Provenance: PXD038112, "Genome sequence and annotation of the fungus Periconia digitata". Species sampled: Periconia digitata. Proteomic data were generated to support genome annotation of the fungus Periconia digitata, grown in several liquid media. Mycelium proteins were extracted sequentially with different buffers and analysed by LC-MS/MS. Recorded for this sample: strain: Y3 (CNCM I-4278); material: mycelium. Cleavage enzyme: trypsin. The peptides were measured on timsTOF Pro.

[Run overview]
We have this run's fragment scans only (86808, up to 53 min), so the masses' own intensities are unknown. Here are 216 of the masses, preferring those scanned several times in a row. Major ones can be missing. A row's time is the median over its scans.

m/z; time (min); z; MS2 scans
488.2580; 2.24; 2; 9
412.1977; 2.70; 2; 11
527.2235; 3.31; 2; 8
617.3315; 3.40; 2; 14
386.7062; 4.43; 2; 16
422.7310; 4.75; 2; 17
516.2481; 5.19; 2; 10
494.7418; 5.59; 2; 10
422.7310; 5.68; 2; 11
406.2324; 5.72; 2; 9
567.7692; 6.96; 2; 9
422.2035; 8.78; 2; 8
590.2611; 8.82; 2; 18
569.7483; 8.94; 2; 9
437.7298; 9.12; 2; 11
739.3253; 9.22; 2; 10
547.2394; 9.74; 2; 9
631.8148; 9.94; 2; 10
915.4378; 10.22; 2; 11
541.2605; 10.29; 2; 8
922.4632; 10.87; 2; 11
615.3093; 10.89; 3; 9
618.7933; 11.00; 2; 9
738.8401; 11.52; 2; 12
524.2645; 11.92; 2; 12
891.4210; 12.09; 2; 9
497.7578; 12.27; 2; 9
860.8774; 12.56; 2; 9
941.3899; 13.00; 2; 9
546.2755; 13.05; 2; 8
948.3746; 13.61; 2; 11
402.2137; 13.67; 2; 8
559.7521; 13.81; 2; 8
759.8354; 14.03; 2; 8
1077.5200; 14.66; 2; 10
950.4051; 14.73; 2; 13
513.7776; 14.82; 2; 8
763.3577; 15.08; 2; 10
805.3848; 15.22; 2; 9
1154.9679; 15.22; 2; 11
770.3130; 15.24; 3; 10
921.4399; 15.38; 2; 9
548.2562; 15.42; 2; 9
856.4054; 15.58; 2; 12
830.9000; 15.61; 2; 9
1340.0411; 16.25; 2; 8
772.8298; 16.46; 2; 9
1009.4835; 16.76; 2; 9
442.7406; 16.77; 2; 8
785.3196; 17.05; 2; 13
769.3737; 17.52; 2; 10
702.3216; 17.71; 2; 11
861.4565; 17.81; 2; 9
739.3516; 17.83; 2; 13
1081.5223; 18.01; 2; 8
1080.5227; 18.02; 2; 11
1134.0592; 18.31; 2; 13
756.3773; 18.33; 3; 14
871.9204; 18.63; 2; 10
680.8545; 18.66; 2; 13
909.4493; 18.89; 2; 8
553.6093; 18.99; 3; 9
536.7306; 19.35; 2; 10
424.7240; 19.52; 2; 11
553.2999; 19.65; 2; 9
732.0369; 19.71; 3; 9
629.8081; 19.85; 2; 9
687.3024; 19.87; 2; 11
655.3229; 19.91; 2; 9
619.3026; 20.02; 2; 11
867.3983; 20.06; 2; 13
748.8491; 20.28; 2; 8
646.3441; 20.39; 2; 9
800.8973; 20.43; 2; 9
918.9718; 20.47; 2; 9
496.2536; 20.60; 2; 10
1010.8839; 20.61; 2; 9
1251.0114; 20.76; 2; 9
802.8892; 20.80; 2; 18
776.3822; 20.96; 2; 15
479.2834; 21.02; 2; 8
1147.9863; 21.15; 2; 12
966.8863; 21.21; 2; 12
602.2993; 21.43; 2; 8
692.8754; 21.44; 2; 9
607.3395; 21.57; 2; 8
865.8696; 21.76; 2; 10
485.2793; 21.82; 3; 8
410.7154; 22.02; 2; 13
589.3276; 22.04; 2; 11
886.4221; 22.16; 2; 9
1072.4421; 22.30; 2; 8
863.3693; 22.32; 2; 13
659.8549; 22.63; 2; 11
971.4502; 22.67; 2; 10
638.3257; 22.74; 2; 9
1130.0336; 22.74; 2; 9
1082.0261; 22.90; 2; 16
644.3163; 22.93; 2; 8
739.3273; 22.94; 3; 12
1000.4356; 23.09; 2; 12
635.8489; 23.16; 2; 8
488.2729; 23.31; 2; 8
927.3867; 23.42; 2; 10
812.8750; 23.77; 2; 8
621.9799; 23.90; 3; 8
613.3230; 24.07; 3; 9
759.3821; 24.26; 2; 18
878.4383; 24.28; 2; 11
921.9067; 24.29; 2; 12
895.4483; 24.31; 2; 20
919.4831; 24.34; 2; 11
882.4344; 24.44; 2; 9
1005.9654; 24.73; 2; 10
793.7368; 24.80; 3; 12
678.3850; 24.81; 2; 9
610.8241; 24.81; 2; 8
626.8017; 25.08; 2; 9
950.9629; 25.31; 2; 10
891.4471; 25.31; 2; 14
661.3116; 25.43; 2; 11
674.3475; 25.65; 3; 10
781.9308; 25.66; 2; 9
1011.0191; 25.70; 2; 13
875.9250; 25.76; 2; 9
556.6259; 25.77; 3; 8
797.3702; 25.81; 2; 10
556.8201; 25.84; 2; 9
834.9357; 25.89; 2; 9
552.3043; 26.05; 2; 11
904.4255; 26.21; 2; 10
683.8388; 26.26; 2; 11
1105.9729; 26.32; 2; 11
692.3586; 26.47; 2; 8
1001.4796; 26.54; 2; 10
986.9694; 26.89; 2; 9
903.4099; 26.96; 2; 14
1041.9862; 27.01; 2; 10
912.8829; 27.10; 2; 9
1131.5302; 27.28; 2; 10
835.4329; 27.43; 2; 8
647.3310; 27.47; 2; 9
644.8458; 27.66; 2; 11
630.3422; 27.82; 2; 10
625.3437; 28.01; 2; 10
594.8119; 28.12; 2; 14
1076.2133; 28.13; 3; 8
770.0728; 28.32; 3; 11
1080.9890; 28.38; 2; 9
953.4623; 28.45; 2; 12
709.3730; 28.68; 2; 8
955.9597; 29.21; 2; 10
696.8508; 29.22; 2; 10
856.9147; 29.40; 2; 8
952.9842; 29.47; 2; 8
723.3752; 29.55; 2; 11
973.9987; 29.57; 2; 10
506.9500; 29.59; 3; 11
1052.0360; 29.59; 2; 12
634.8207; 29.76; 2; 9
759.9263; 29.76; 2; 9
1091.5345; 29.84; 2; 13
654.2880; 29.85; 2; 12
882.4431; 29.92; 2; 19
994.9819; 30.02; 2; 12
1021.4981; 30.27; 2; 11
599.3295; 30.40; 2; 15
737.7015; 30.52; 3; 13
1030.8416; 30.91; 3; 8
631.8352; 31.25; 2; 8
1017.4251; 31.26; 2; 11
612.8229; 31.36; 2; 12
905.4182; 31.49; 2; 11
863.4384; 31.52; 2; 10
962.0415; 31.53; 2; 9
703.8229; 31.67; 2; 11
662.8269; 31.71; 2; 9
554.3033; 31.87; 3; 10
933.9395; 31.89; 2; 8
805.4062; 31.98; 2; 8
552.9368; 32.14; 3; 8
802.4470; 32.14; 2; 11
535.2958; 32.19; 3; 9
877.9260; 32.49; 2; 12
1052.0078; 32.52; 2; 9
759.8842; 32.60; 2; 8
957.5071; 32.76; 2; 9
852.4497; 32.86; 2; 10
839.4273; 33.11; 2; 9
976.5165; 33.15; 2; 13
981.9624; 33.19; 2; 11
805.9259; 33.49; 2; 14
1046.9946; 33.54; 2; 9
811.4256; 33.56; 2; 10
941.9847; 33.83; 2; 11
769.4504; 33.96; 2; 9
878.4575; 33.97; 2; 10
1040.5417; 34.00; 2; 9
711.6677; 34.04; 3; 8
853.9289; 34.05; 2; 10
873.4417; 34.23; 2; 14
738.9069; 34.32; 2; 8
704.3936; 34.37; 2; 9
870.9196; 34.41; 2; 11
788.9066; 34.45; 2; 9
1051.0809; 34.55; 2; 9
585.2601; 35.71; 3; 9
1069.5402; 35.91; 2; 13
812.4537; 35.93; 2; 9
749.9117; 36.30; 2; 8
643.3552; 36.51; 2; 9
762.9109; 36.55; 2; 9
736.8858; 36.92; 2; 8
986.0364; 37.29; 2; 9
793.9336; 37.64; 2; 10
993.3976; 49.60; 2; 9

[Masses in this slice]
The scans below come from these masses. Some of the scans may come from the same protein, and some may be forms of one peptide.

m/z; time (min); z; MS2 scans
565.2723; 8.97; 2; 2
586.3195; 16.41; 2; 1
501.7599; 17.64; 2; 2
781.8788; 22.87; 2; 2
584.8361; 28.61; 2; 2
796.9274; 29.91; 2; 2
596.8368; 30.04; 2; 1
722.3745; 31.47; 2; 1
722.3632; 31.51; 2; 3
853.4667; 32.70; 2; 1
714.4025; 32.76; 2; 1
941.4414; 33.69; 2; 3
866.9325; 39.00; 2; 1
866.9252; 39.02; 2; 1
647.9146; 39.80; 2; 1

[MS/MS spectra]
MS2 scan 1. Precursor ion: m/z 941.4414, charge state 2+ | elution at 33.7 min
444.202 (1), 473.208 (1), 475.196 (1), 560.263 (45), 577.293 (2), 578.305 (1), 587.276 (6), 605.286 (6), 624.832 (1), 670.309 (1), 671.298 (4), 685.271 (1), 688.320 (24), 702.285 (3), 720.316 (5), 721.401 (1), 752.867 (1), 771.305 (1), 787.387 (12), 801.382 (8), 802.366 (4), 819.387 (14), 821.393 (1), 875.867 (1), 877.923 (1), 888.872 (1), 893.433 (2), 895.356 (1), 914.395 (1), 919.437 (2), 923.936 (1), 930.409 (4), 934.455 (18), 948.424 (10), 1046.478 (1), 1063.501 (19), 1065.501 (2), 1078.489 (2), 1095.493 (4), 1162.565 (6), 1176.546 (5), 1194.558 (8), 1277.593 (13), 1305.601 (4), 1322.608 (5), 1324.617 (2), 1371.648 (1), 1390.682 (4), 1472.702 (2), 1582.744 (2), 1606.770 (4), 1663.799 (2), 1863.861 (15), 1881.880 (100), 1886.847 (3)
Plausible peptides:
#1 EFTNLDVEFVQPGSDGK 0.99
Identified fragments: {"1881.880": "precursor", "560.263": "y6", "688.320": "y7", "1063.501": "y10", "934.455": "y9", "819.387": "b7", "1277.593": "y12", "787.387": "y8", "948.424": "b8", "801.382": "b7-H2O", "1194.558": "b10", "587.276": "b5-H2O", "1162.565": "y11", "605.286": "b5", "1176.546": "b10-H2O", "720.316": "b6", "1322.608": "b11", "1095.493": "b9", "930.409": "b8-H2O", "802.366": "b7-NH3", "1390.682": "y13", "1305.601": "b11-NH3", "671.298": "y7-NH3", "577.293": "a5", "1046.478": "y10-NH3", "752.867": "y14^2", "670.309": "y7-H2O", "444.202": "int. TNLD"}

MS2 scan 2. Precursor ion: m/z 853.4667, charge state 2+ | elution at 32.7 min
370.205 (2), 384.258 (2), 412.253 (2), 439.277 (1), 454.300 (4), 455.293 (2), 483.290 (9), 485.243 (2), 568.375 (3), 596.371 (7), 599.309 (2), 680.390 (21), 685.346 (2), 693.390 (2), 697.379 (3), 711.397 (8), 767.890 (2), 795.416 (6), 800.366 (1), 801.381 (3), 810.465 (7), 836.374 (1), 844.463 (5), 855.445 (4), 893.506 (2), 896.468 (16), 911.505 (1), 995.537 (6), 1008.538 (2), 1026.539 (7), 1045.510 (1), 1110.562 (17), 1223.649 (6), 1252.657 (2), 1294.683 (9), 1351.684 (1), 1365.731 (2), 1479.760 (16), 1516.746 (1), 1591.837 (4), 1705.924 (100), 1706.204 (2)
Plausible peptides:
#1 LIGGAALDVTDPEPLPK 0.99
Identified fragments: {"1705.924": "precursor", "680.390": "y6", "1110.562": "y10", "1479.760": "y15", "896.468": "y8", "483.290": "b6", "1294.683": "y12", "711.397": "b8", "810.465": "b9", "596.371": "b7", "1026.539": "b11", "1223.649": "y11", "995.537": "y9", "795.416": "y7", "844.463": "precursor-H2O^2", "454.300": "y4", "568.375": "a7", "412.253": "b5", "1365.731": "y13", "693.390": "b8-H2O", "384.258": "a5", "893.506": "b10-H2O", "455.293": "a6", "1008.538": "b11-H2O", "911.505": "b10"}

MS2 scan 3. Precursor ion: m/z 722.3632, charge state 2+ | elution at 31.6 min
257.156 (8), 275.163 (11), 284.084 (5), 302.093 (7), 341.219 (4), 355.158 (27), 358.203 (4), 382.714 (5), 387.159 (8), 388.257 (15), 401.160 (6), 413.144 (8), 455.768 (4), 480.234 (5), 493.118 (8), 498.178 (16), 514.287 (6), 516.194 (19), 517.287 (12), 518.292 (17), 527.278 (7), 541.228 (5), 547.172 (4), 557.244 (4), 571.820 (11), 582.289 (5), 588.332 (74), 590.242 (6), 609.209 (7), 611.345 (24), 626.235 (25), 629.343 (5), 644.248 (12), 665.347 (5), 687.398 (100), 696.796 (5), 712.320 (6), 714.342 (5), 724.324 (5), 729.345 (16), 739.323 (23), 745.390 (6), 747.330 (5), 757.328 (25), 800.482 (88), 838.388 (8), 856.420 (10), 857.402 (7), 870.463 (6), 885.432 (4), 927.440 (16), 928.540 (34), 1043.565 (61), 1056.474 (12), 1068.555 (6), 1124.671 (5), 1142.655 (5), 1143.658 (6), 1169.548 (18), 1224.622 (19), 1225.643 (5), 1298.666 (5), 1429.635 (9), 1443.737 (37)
Plausible peptides:
#1 EGDVDQIVAEIQK 0.99
Identified fragments: {"687.398": "y6", "800.482": "y7", "588.332": "y5", "1043.565": "y9", "928.540": "y8", "626.235": "b6-H2O", "757.328": "b7", "739.323": "b7-H2O", "516.194": "b5", "1169.548": "b11", "498.178": "b5-H2O", "927.440": "b9", "388.257": "y3", "517.287": "y4", "1056.474": "b10", "644.248": "b6", "571.820": "y10^2", "856.420": "b8", "838.388": "b8-H2O", "302.093": "b3", "401.160": "b4", "1143.658": "y10+i", "629.343": "y11^2", "284.084": "b3-H2O", "1142.655": "y10", "455.768": "y8-H2O^2", "341.219": "int. QIV"}

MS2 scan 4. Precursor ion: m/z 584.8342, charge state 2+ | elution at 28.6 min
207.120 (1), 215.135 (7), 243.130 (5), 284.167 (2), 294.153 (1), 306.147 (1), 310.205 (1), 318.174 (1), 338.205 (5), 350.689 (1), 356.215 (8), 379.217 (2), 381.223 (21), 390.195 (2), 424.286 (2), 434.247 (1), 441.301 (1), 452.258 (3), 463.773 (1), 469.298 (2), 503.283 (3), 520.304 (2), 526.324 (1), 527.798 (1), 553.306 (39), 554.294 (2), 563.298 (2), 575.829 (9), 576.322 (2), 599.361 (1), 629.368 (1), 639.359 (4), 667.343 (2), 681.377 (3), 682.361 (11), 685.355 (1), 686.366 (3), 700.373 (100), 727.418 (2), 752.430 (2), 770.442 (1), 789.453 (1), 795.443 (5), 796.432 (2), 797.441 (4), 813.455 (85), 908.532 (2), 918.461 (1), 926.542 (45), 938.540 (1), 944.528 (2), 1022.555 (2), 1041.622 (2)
Plausible peptides:
#1 ELLLFTAPHK 0.99
Identified fragments: {"700.373": "y6", "813.455": "y7", "926.542": "y8", "553.306": "y5", "381.223": "y3", "682.361": "y6-H2O", "575.829": "precursor-H2O^2", "356.215": "b3", "215.135": "a2", "795.443": "y7-H2O", "338.205": "b3-H2O", "243.130": "b2", "452.258": "y4", "469.298": "b4", "908.532": "y8-H2O", "796.432": "y7-NH3", "576.322": "precursor-NH3^2", "1022.555": "b9", "284.167": "y2", "463.773": "y8^2", "770.442": "b7-H2O", "350.689": "y6^2", "441.301": "a4", "434.247": "y4-H2O"}

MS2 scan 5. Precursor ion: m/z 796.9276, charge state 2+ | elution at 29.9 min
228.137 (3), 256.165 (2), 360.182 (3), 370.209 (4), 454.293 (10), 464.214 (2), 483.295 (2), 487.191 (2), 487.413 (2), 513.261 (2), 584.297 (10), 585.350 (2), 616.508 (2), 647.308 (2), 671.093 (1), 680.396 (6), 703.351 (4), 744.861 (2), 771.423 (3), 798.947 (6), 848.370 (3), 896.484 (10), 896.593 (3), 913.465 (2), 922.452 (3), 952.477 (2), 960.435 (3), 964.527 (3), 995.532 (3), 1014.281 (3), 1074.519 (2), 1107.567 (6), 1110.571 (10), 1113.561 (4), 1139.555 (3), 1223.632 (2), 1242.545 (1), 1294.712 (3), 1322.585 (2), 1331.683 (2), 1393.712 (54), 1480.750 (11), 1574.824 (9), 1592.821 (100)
Compared with scan 2, the neutral mass is about 113.08 Da lighter. Shared peaks include scan 2's y6, y8, y9, y10 and y11. Moved by the same mass: that scan's b6 to 370.209 (b5 here), b7 to 483.295 (b6 here), b11 to 913.465 (b10 here).
Plausible peptides:
#1 IGGAALDVTDPEPLPK 0.99
Identified fragments: {"1110.571": "y10", "896.484": "y8", "680.396": "y6", "703.351": "y14-NH3^2", "370.209": "b5", "995.532": "y9", "228.137": "b3", "1139.555": "b12", "1294.712": "y12", "913.465": "b10", "483.295": "b6", "1223.632": "y11", "1331.683": "b14-H2O"}

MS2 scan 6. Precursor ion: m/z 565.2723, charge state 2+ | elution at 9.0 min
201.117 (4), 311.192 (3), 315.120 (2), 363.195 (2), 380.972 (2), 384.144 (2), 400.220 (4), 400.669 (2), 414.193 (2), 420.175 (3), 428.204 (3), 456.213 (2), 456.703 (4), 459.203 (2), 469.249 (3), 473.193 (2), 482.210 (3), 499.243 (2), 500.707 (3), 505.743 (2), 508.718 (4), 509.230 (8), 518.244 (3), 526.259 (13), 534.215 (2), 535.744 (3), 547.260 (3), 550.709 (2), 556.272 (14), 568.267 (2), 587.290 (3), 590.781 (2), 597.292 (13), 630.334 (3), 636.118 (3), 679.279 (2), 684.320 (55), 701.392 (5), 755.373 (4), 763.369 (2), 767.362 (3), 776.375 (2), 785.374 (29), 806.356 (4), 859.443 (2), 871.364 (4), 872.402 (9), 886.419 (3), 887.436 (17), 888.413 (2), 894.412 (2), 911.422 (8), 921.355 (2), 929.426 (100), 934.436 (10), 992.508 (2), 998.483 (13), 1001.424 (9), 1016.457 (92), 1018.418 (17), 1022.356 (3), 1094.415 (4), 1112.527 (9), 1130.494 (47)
Plausible peptides:
#1 ISGSTSAYSTR 0.99
Identified fragments: {"929.426": "y9", "1016.457": "y10", "684.320": "y6", "785.374": "y7", "556.272": "precursor-H2O^2", "597.292": "y5", "526.259": "y4", "872.402": "y8", "509.230": "y4-NH3", "911.422": "y9-H2O", "456.703": "y9-NH3^2", "767.362": "b8", "428.204": "b5-H2O", "456.213": "y9-H2O^2", "363.195": "y3"}

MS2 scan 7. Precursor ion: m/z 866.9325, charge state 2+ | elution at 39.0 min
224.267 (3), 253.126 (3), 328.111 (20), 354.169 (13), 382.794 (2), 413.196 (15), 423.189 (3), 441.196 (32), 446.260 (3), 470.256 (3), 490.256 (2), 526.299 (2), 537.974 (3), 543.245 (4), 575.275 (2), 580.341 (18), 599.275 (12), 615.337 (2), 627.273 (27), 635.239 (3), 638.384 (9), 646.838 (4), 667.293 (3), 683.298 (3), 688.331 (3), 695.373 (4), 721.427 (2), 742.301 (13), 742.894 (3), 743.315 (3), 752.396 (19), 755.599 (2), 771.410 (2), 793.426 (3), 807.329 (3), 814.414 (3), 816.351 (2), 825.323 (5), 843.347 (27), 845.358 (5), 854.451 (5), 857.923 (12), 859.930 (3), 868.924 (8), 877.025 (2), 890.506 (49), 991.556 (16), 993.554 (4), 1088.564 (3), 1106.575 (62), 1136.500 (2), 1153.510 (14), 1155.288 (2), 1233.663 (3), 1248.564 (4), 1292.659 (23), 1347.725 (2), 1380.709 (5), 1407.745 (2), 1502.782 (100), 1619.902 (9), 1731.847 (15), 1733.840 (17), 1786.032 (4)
Plausible peptides:
#1 DDPLWDTPNVLITPH 0.99
Identified fragments: {"1502.782": "y13", "1106.575": "y10", "890.506": "y8", "441.196": "b4", "843.347": "b7", "627.273": "b5", "1292.659": "y11", "328.111": "b3", "580.341": "y5", "991.556": "y9", "1153.510": "b10", "742.301": "b6", "599.275": "a5", "857.923": "precursor-H2O^2", "638.384": "int. PNVLIT", "646.838": "y11^2", "1088.564": "y10-H2O", "423.189": "b4-H2O", "742.894": "y13-H2O^2", "253.126": "y2"}

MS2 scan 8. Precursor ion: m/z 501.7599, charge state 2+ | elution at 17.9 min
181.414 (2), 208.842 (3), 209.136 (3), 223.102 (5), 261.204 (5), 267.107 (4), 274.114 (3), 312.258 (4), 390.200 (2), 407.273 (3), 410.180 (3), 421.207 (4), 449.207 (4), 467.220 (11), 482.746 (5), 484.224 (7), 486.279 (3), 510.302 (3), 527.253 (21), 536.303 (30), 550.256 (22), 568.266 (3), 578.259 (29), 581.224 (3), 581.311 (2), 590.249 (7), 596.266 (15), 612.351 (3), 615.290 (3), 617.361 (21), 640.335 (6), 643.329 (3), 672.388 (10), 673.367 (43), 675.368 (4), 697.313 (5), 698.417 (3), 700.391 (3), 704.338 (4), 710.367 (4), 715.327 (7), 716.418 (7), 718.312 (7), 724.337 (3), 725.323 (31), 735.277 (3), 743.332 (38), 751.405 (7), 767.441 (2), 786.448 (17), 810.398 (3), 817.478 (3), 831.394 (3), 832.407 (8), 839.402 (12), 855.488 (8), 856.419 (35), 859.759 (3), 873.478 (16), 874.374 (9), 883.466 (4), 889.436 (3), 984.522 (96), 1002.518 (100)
Plausible peptides:
#1 ESLHEFLK 0.99
Identified fragments: {"1002.518": "precursor", "673.367": "y5", "743.332": "b6", "856.419": "b7", "725.323": "b6-H2O", "536.303": "y4", "578.259": "b5-H2O", "786.448": "y6", "873.478": "y7", "596.266": "b5", "467.220": "b4", "449.207": "b4-H2O", "390.200": "int. EFL"}

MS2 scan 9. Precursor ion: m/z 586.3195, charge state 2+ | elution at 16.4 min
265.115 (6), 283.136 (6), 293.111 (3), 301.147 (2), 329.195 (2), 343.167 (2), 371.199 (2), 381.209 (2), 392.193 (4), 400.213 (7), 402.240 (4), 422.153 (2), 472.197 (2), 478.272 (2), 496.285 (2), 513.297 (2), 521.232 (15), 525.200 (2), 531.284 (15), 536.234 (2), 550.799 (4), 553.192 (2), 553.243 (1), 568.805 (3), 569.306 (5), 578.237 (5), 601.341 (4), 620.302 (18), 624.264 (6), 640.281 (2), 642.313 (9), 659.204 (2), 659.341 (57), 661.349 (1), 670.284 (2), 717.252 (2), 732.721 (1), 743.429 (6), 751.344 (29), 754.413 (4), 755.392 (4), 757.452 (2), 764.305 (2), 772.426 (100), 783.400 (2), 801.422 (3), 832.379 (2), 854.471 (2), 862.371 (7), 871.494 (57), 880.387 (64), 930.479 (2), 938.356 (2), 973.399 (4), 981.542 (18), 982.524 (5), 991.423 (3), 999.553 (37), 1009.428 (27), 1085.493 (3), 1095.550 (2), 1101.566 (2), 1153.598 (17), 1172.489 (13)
Plausible peptides:
#1 ATQVLQENLR 0.99
Identified fragments: {"772.426": "y6", "871.494": "y7", "659.341": "y5", "999.553": "y8", "981.542": "y8-H2O", "531.284": "y4", "642.313": "y5-NH3", "400.213": "b4", "283.136": "b3-H2O", "982.524": "y8-NH3", "550.799": "y9^2", "754.413": "y6-H2O", "755.392": "y6-NH3", "402.240": "y3", "301.147": "b3", "854.471": "y7-NH3", "513.297": "b5"}

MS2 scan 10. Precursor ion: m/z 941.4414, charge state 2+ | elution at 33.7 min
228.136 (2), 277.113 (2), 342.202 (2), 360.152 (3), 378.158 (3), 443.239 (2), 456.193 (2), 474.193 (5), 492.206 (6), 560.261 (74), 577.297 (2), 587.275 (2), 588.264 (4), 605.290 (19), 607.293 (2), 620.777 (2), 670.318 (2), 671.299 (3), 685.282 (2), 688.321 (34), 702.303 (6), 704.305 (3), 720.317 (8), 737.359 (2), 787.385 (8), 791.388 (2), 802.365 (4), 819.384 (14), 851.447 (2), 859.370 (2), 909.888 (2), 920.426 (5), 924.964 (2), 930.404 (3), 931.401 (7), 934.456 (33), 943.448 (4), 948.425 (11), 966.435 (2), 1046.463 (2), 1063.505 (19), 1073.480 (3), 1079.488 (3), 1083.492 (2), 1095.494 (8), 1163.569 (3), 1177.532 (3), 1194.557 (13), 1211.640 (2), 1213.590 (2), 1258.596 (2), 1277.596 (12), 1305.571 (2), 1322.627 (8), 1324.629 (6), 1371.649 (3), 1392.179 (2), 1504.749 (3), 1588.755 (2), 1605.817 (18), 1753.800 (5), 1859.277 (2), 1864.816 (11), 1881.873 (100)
The same precursor as scan 1 and at about the same time. The peaks in common include scan 1's b10, b11, y6, y7, y8, y9, y10 and y12.
Plausible peptides:
#1 EFTNLDVEFVQPGSDGK 0.99
Identified fragments: {"1881.873": "precursor", "560.261": "y6", "688.321": "y7", "934.456": "y9", "605.290": "b5", "1063.505": "y10", "819.384": "b7", "1194.557": "b10", "1277.596": "y12", "948.425": "b8", "1322.627": "b11", "1095.494": "b9", "720.317": "b6", "787.385": "y8", "931.401": "b8-NH3", "702.303": "b6-H2O", "492.206": "b4", "474.193": "b4-H2O", "920.426": "a8", "802.365": "b7-NH3", "588.264": "b5-NH3", "930.404": "b8-H2O", "360.152": "b3-H2O", "1177.532": "b10-NH3", "671.299": "y7-NH3", "1588.755": "y15-NH3", "577.297": "a5", "587.275": "b5-H2O", "791.388": "a7", "277.113": "b2", "1046.463": "y10-NH3", "670.318": "y7-H2O"}

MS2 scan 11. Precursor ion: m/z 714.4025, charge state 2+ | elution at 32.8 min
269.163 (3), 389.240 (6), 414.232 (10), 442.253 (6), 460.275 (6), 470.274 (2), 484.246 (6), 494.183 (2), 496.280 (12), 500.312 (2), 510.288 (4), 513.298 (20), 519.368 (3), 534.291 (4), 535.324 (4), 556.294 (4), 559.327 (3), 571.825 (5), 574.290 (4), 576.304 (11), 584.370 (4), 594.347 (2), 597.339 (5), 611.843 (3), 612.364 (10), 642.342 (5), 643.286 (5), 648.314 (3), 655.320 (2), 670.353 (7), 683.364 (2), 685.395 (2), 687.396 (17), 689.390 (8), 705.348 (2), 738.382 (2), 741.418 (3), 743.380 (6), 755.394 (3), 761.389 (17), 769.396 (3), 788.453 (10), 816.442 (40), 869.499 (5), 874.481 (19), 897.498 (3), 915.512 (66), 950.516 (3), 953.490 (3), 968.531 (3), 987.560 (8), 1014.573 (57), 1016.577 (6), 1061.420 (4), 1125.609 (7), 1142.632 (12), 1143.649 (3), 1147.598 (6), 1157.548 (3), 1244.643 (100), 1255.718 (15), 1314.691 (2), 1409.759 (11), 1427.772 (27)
Plausible peptides:
#1 ATLQVVEQVAELK 0.99
Identified fragments: {"915.512": "y8", "1014.573": "y9", "816.442": "y7", "513.298": "b5", "687.396": "y6", "1255.718": "y11", "1142.632": "y10", "496.280": "b5-NH3", "612.364": "b6", "414.232": "b4", "1125.609": "y10-NH3", "460.275": "y4", "389.240": "y3", "571.825": "y10^2", "584.370": "a6", "741.418": "b7", "968.531": "b9", "897.498": "y8-H2O", "950.516": "b9-H2O", "594.347": "b6-H2O"}

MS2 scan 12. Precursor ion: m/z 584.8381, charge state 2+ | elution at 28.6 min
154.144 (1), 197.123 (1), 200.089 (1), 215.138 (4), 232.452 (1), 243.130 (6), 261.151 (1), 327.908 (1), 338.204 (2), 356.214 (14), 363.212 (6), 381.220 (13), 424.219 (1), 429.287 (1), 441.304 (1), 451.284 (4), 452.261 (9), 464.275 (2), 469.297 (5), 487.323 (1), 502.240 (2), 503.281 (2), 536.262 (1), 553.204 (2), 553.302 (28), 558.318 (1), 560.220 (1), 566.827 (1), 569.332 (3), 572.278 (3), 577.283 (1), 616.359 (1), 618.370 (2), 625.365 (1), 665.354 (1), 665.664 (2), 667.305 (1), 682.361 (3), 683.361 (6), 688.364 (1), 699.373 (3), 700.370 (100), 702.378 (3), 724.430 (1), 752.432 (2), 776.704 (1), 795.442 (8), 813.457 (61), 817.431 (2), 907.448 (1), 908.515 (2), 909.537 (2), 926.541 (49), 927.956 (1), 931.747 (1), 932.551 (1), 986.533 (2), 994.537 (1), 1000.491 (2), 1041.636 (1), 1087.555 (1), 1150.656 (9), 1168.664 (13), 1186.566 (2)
The same precursor as scan 4 and at about the same time. Recurring here: that scan's b3, b4, y3, y4, y5, y6, y7 and y8.
Plausible peptides:
#1 ELLLFTAPHK 0.99
Identified fragments: {"700.370": "y6", "813.457": "y7", "926.541": "y8", "553.302": "y5", "356.214": "b3", "1168.664": "precursor", "381.220": "y3", "452.261": "y4", "795.442": "y7-H2O", "363.212": "y3-H2O", "243.130": "b2", "469.297": "b4", "451.284": "b4-H2O", "215.138": "a2", "682.361": "y6-H2O", "338.204": "b3-H2O", "908.515": "y8-H2O", "441.304": "a4", "616.359": "b5", "487.323": "int. LLLF"}

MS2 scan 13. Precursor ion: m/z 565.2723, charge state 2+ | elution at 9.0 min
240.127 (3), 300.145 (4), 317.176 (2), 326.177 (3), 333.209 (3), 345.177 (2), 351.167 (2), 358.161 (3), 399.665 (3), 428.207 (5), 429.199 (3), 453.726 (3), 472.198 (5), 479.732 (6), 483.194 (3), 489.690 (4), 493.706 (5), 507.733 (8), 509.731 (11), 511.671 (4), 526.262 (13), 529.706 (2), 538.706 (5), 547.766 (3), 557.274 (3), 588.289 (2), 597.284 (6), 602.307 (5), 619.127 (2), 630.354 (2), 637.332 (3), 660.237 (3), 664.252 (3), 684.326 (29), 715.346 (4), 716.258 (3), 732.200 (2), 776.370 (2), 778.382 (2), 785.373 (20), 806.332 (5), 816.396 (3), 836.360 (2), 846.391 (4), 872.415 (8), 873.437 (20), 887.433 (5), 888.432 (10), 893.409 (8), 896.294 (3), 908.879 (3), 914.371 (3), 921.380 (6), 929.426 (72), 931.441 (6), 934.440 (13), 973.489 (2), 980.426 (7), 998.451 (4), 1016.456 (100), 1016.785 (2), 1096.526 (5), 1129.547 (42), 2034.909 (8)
The same precursor as scan 6 and at about the same time. Shared peaks include that scan's y4, y6, y7, y9 and y10.
Plausible peptides:
#1 ISGSTSAYSTR 0.99
Identified fragments: {"1016.456": "y10", "929.426": "y9", "1129.547": "precursor", "684.326": "y6", "785.373": "y7", "526.262": "y4", "428.207": "b5-H2O", "998.451": "y10-H2O", "345.177": "b4"}

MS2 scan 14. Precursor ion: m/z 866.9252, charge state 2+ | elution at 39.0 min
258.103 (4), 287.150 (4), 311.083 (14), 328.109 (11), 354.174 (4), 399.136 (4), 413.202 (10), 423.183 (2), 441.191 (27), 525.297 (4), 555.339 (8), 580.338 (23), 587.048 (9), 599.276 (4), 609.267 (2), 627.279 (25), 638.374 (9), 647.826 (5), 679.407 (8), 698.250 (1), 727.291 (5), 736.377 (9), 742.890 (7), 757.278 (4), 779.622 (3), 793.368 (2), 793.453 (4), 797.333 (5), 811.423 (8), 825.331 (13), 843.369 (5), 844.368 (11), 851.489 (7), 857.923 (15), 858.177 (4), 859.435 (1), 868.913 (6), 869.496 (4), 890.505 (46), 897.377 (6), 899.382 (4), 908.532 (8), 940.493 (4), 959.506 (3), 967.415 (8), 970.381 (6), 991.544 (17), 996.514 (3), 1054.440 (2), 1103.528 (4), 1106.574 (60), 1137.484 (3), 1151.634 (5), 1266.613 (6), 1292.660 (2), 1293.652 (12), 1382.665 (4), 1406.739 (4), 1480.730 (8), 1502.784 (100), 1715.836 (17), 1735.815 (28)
The same precursor as scan 7 and at about the same time. Recurring here: scan 7's b4, b5, y5, y8, y9, y10, y11 and y13.
Plausible peptides:
#1 DDPLWDTPNVLITPH 0.99
Identified fragments: {"1502.784": "y13", "1106.574": "y10", "890.505": "y8", "441.191": "b4", "627.279": "b5", "580.338": "y5", "991.544": "y9", "857.923": "precursor-H2O^2", "825.331": "b7-H2O", "328.109": "b3", "413.202": "a4", "1480.730": "b13", "679.407": "y6", "742.890": "y13-H2O^2", "1266.613": "b11", "354.174": "y3", "599.276": "a5", "793.453": "y7", "1054.440": "b9", "609.267": "b5-H2O", "423.183": "b4-H2O", "1292.660": "y11"}

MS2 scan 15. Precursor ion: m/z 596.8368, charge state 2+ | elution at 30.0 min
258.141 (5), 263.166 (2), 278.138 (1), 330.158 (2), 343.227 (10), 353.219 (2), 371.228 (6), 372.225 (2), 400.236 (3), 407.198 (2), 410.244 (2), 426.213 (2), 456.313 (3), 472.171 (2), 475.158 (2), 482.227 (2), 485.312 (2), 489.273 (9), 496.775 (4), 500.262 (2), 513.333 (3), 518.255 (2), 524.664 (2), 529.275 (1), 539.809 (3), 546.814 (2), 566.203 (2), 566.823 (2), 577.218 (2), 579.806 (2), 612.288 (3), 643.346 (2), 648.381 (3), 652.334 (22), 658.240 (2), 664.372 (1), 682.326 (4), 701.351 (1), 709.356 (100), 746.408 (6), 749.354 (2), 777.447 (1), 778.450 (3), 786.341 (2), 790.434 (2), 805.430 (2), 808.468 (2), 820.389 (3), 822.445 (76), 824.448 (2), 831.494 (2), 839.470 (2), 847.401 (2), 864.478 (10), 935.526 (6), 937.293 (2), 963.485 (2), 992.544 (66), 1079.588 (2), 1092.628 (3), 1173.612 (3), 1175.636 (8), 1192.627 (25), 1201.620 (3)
Plausible peptides:
#1 TVGILGYGSIGR 0.99
Identified fragments: {"709.356": "y7", "822.445": "y8", "992.544": "y10", "652.334": "y6", "489.273": "y5", "371.228": "b4", "935.526": "y9", "258.141": "b3", "496.775": "y10^2", "353.219": "b4-H2O"}

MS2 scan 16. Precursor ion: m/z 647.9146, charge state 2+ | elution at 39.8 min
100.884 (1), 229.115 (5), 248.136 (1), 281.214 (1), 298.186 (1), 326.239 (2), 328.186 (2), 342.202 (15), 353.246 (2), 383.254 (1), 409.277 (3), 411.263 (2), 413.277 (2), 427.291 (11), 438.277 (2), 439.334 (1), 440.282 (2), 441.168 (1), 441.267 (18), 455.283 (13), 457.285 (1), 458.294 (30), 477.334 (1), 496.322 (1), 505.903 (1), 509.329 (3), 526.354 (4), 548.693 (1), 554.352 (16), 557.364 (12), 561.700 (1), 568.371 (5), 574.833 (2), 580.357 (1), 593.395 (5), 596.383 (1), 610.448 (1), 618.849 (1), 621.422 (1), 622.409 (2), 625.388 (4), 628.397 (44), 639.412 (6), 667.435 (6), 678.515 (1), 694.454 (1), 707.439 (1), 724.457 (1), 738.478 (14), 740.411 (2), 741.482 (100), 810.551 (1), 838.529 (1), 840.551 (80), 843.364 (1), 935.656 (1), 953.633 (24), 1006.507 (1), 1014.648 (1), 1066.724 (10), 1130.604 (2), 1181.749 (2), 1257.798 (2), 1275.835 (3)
Plausible peptides:
#1 IDLLVLAVPLTK 0.99
Identified fragments: {"741.482": "y7", "840.551": "y8", "628.397": "y6", "458.294": "y4", "953.633": "y9", "441.267": "y4-NH3", "554.352": "b5", "342.202": "b3", "738.478": "b7", "455.283": "b4", "557.364": "y5", "427.291": "a4", "1066.724": "y10", "639.412": "precursor-NH3^2", "667.435": "b6", "229.115": "b2", "526.354": "a5", "440.282": "y4-H2O", "1181.749": "y11", "724.457": "y7-NH3"}

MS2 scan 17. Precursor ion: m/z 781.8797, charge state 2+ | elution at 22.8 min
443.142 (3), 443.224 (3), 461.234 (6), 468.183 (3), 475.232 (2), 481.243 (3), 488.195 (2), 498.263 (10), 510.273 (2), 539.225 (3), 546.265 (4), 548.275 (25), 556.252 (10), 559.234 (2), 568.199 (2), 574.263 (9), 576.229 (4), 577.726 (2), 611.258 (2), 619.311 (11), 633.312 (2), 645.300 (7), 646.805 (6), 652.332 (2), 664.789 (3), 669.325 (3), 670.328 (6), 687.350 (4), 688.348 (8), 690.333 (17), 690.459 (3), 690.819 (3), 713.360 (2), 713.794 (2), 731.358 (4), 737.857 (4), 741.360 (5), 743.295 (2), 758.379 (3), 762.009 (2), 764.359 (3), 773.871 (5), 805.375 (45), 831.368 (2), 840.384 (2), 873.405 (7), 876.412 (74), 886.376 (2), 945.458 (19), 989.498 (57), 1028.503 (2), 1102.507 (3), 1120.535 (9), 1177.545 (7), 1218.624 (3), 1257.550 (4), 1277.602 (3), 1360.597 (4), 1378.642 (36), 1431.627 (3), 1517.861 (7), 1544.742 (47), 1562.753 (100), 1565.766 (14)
Plausible peptides:
#1 AISNGMLADAASTANR 0.99
Identified fragments: {"1562.753": "precursor", "876.412": "y9", "989.498": "y10", "805.375": "y8", "1378.642": "y14", "548.275": "y5", "619.311": "y6", "556.252": "b6-H2O", "574.263": "b6", "1120.535": "y11", "1177.545": "y12", "873.405": "b9", "670.328": "b7-NH3", "741.360": "b8-NH3", "546.265": "a6", "687.350": "b7", "1360.597": "y14-H2O", "1257.550": "b14-NH3", "737.857": "y15-NH3^2", "669.325": "b7-H2O", "443.224": "b5", "758.379": "b8", "1102.507": "b12"}

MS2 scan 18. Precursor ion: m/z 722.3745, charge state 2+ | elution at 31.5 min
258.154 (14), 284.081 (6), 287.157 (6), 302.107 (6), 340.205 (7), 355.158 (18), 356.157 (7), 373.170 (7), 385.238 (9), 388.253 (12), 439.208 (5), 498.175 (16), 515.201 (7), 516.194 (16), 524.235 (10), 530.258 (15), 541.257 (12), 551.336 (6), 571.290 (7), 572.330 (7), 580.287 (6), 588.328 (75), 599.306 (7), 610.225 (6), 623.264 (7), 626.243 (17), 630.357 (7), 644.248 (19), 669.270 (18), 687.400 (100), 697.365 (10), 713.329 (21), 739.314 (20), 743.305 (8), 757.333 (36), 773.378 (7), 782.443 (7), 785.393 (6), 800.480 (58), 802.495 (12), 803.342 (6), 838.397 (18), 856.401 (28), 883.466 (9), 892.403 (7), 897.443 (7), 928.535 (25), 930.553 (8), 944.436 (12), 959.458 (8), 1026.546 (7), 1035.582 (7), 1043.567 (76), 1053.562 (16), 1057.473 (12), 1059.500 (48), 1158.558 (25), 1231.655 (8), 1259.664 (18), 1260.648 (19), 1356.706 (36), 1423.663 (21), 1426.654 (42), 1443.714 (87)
The same precursor as scan 3 and at about the same time. Shared peaks include scan 3's b7, b8, y3, y5, y6, y7, y8 and y9.
Plausible peptides:
#1 EGDVDQIVAEIQK 0.90
Identified fragments: {"687.400": "y6", "1043.567": "y9", "588.328": "y5", "800.480": "y7", "757.333": "b7", "856.401": "b8", "928.535": "y8", "739.314": "b7-H2O", "644.248": "b6", "838.397": "b8-H2O", "626.243": "b6-H2O", "498.175": "b5-H2O", "516.194": "b5", "388.253": "y3", "1026.546": "y9-NH3"}

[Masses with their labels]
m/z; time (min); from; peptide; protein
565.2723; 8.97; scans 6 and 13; ISGSTSAYSTR; D-isomer specific 2-hydroxyacid dehydrogenase NAD-binding domain-containing protein (A0A9W4U5I2)
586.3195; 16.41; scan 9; ATQVLQENLR; D-isomer specific 2-hydroxyacid dehydrogenase NAD-binding domain-containing protein (A0A9W4U5I2)
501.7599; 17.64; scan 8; ESLHEFLK; D-isomer specific 2-hydroxyacid dehydrogenase NAD-binding domain-containing protein (A0A9W4U5I2)
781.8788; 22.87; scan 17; AISNGMLADAASTANR; Conserved oligomeric Golgi complex subunit 4 (A0A9W4UF94)
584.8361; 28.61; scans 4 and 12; ELLLFTAPHK; D-isomer specific 2-hydroxyacid dehydrogenase NAD-binding domain-containing protein (A0A9W4U5I2)
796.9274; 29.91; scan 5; IGGAALDVTDPEPLPK; D-isomer specific 2-hydroxyacid dehydrogenase NAD-binding domain-containing protein (A0A9W4U5I2)
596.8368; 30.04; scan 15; TVGILGYGSIGR; D-isomer specific 2-hydroxyacid dehydrogenase NAD-binding domain-containing protein (A0A9W4U5I2)
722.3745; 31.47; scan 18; EGDVDQIVAEIQK; D-isomer specific 2-hydroxyacid dehydrogenase NAD-binding domain-containing protein (A0A9W4U5I2)
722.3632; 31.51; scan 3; EGDVDQIVAEIQK; D-isomer specific 2-hydroxyacid dehydrogenase NAD-binding domain-containing protein (A0A9W4U5I2)
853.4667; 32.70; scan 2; LIGGAALDVTDPEPLPK; D-isomer specific 2-hydroxyacid dehydrogenase NAD-binding domain-containing protein (A0A9W4U5I2)
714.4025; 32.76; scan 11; ATLQVVEQVAELK; Conserved oligomeric Golgi complex subunit 4 (A0A9W4UF94)
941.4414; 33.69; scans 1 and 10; EFTNLDVEFVQPGSDGK; D-isomer specific 2-hydroxyacid dehydrogenase NAD-binding domain-containing protein (A0A9W4U5I2)
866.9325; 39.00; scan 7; DDPLWDTPNVLITPH; D-isomer specific 2-hydroxyacid dehydrogenase NAD-binding domain-containing protein (A0A9W4U5I2)
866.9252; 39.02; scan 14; DDPLWDTPNVLITPH; D-isomer specific 2-hydroxyacid dehydrogenase NAD-binding domain-containing protein (A0A9W4U5I2)
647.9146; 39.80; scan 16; IDLLVLAVPLTK; D-isomer specific 2-hydroxyacid dehydrogenase NAD-binding domain-containing protein (A0A9W4U5I2)

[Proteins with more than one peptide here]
- Scans 1, 2, 3, 4, 5, 6, 7, 8, 9, 10, 12, 13, 14, 15, 16 and 18: 11 peptides of D-isomer specific 2-hydroxyacid dehydrogenase NAD-binding domain-containing protein (PDIGIT_LOCUS1772, A0A9W4U5I2). These scans cover residues 19-58, 167-178, 233-240, 243-254 and 300-352 of its 370 residues.
- Scans 11 and 17: 2 peptides of Conserved oligomeric Golgi complex subunit 4 (PDIGIT_LOCUS8443, A0A9W4UF94). These scans cover residues 72-87 and 104-116 of its 783 residues.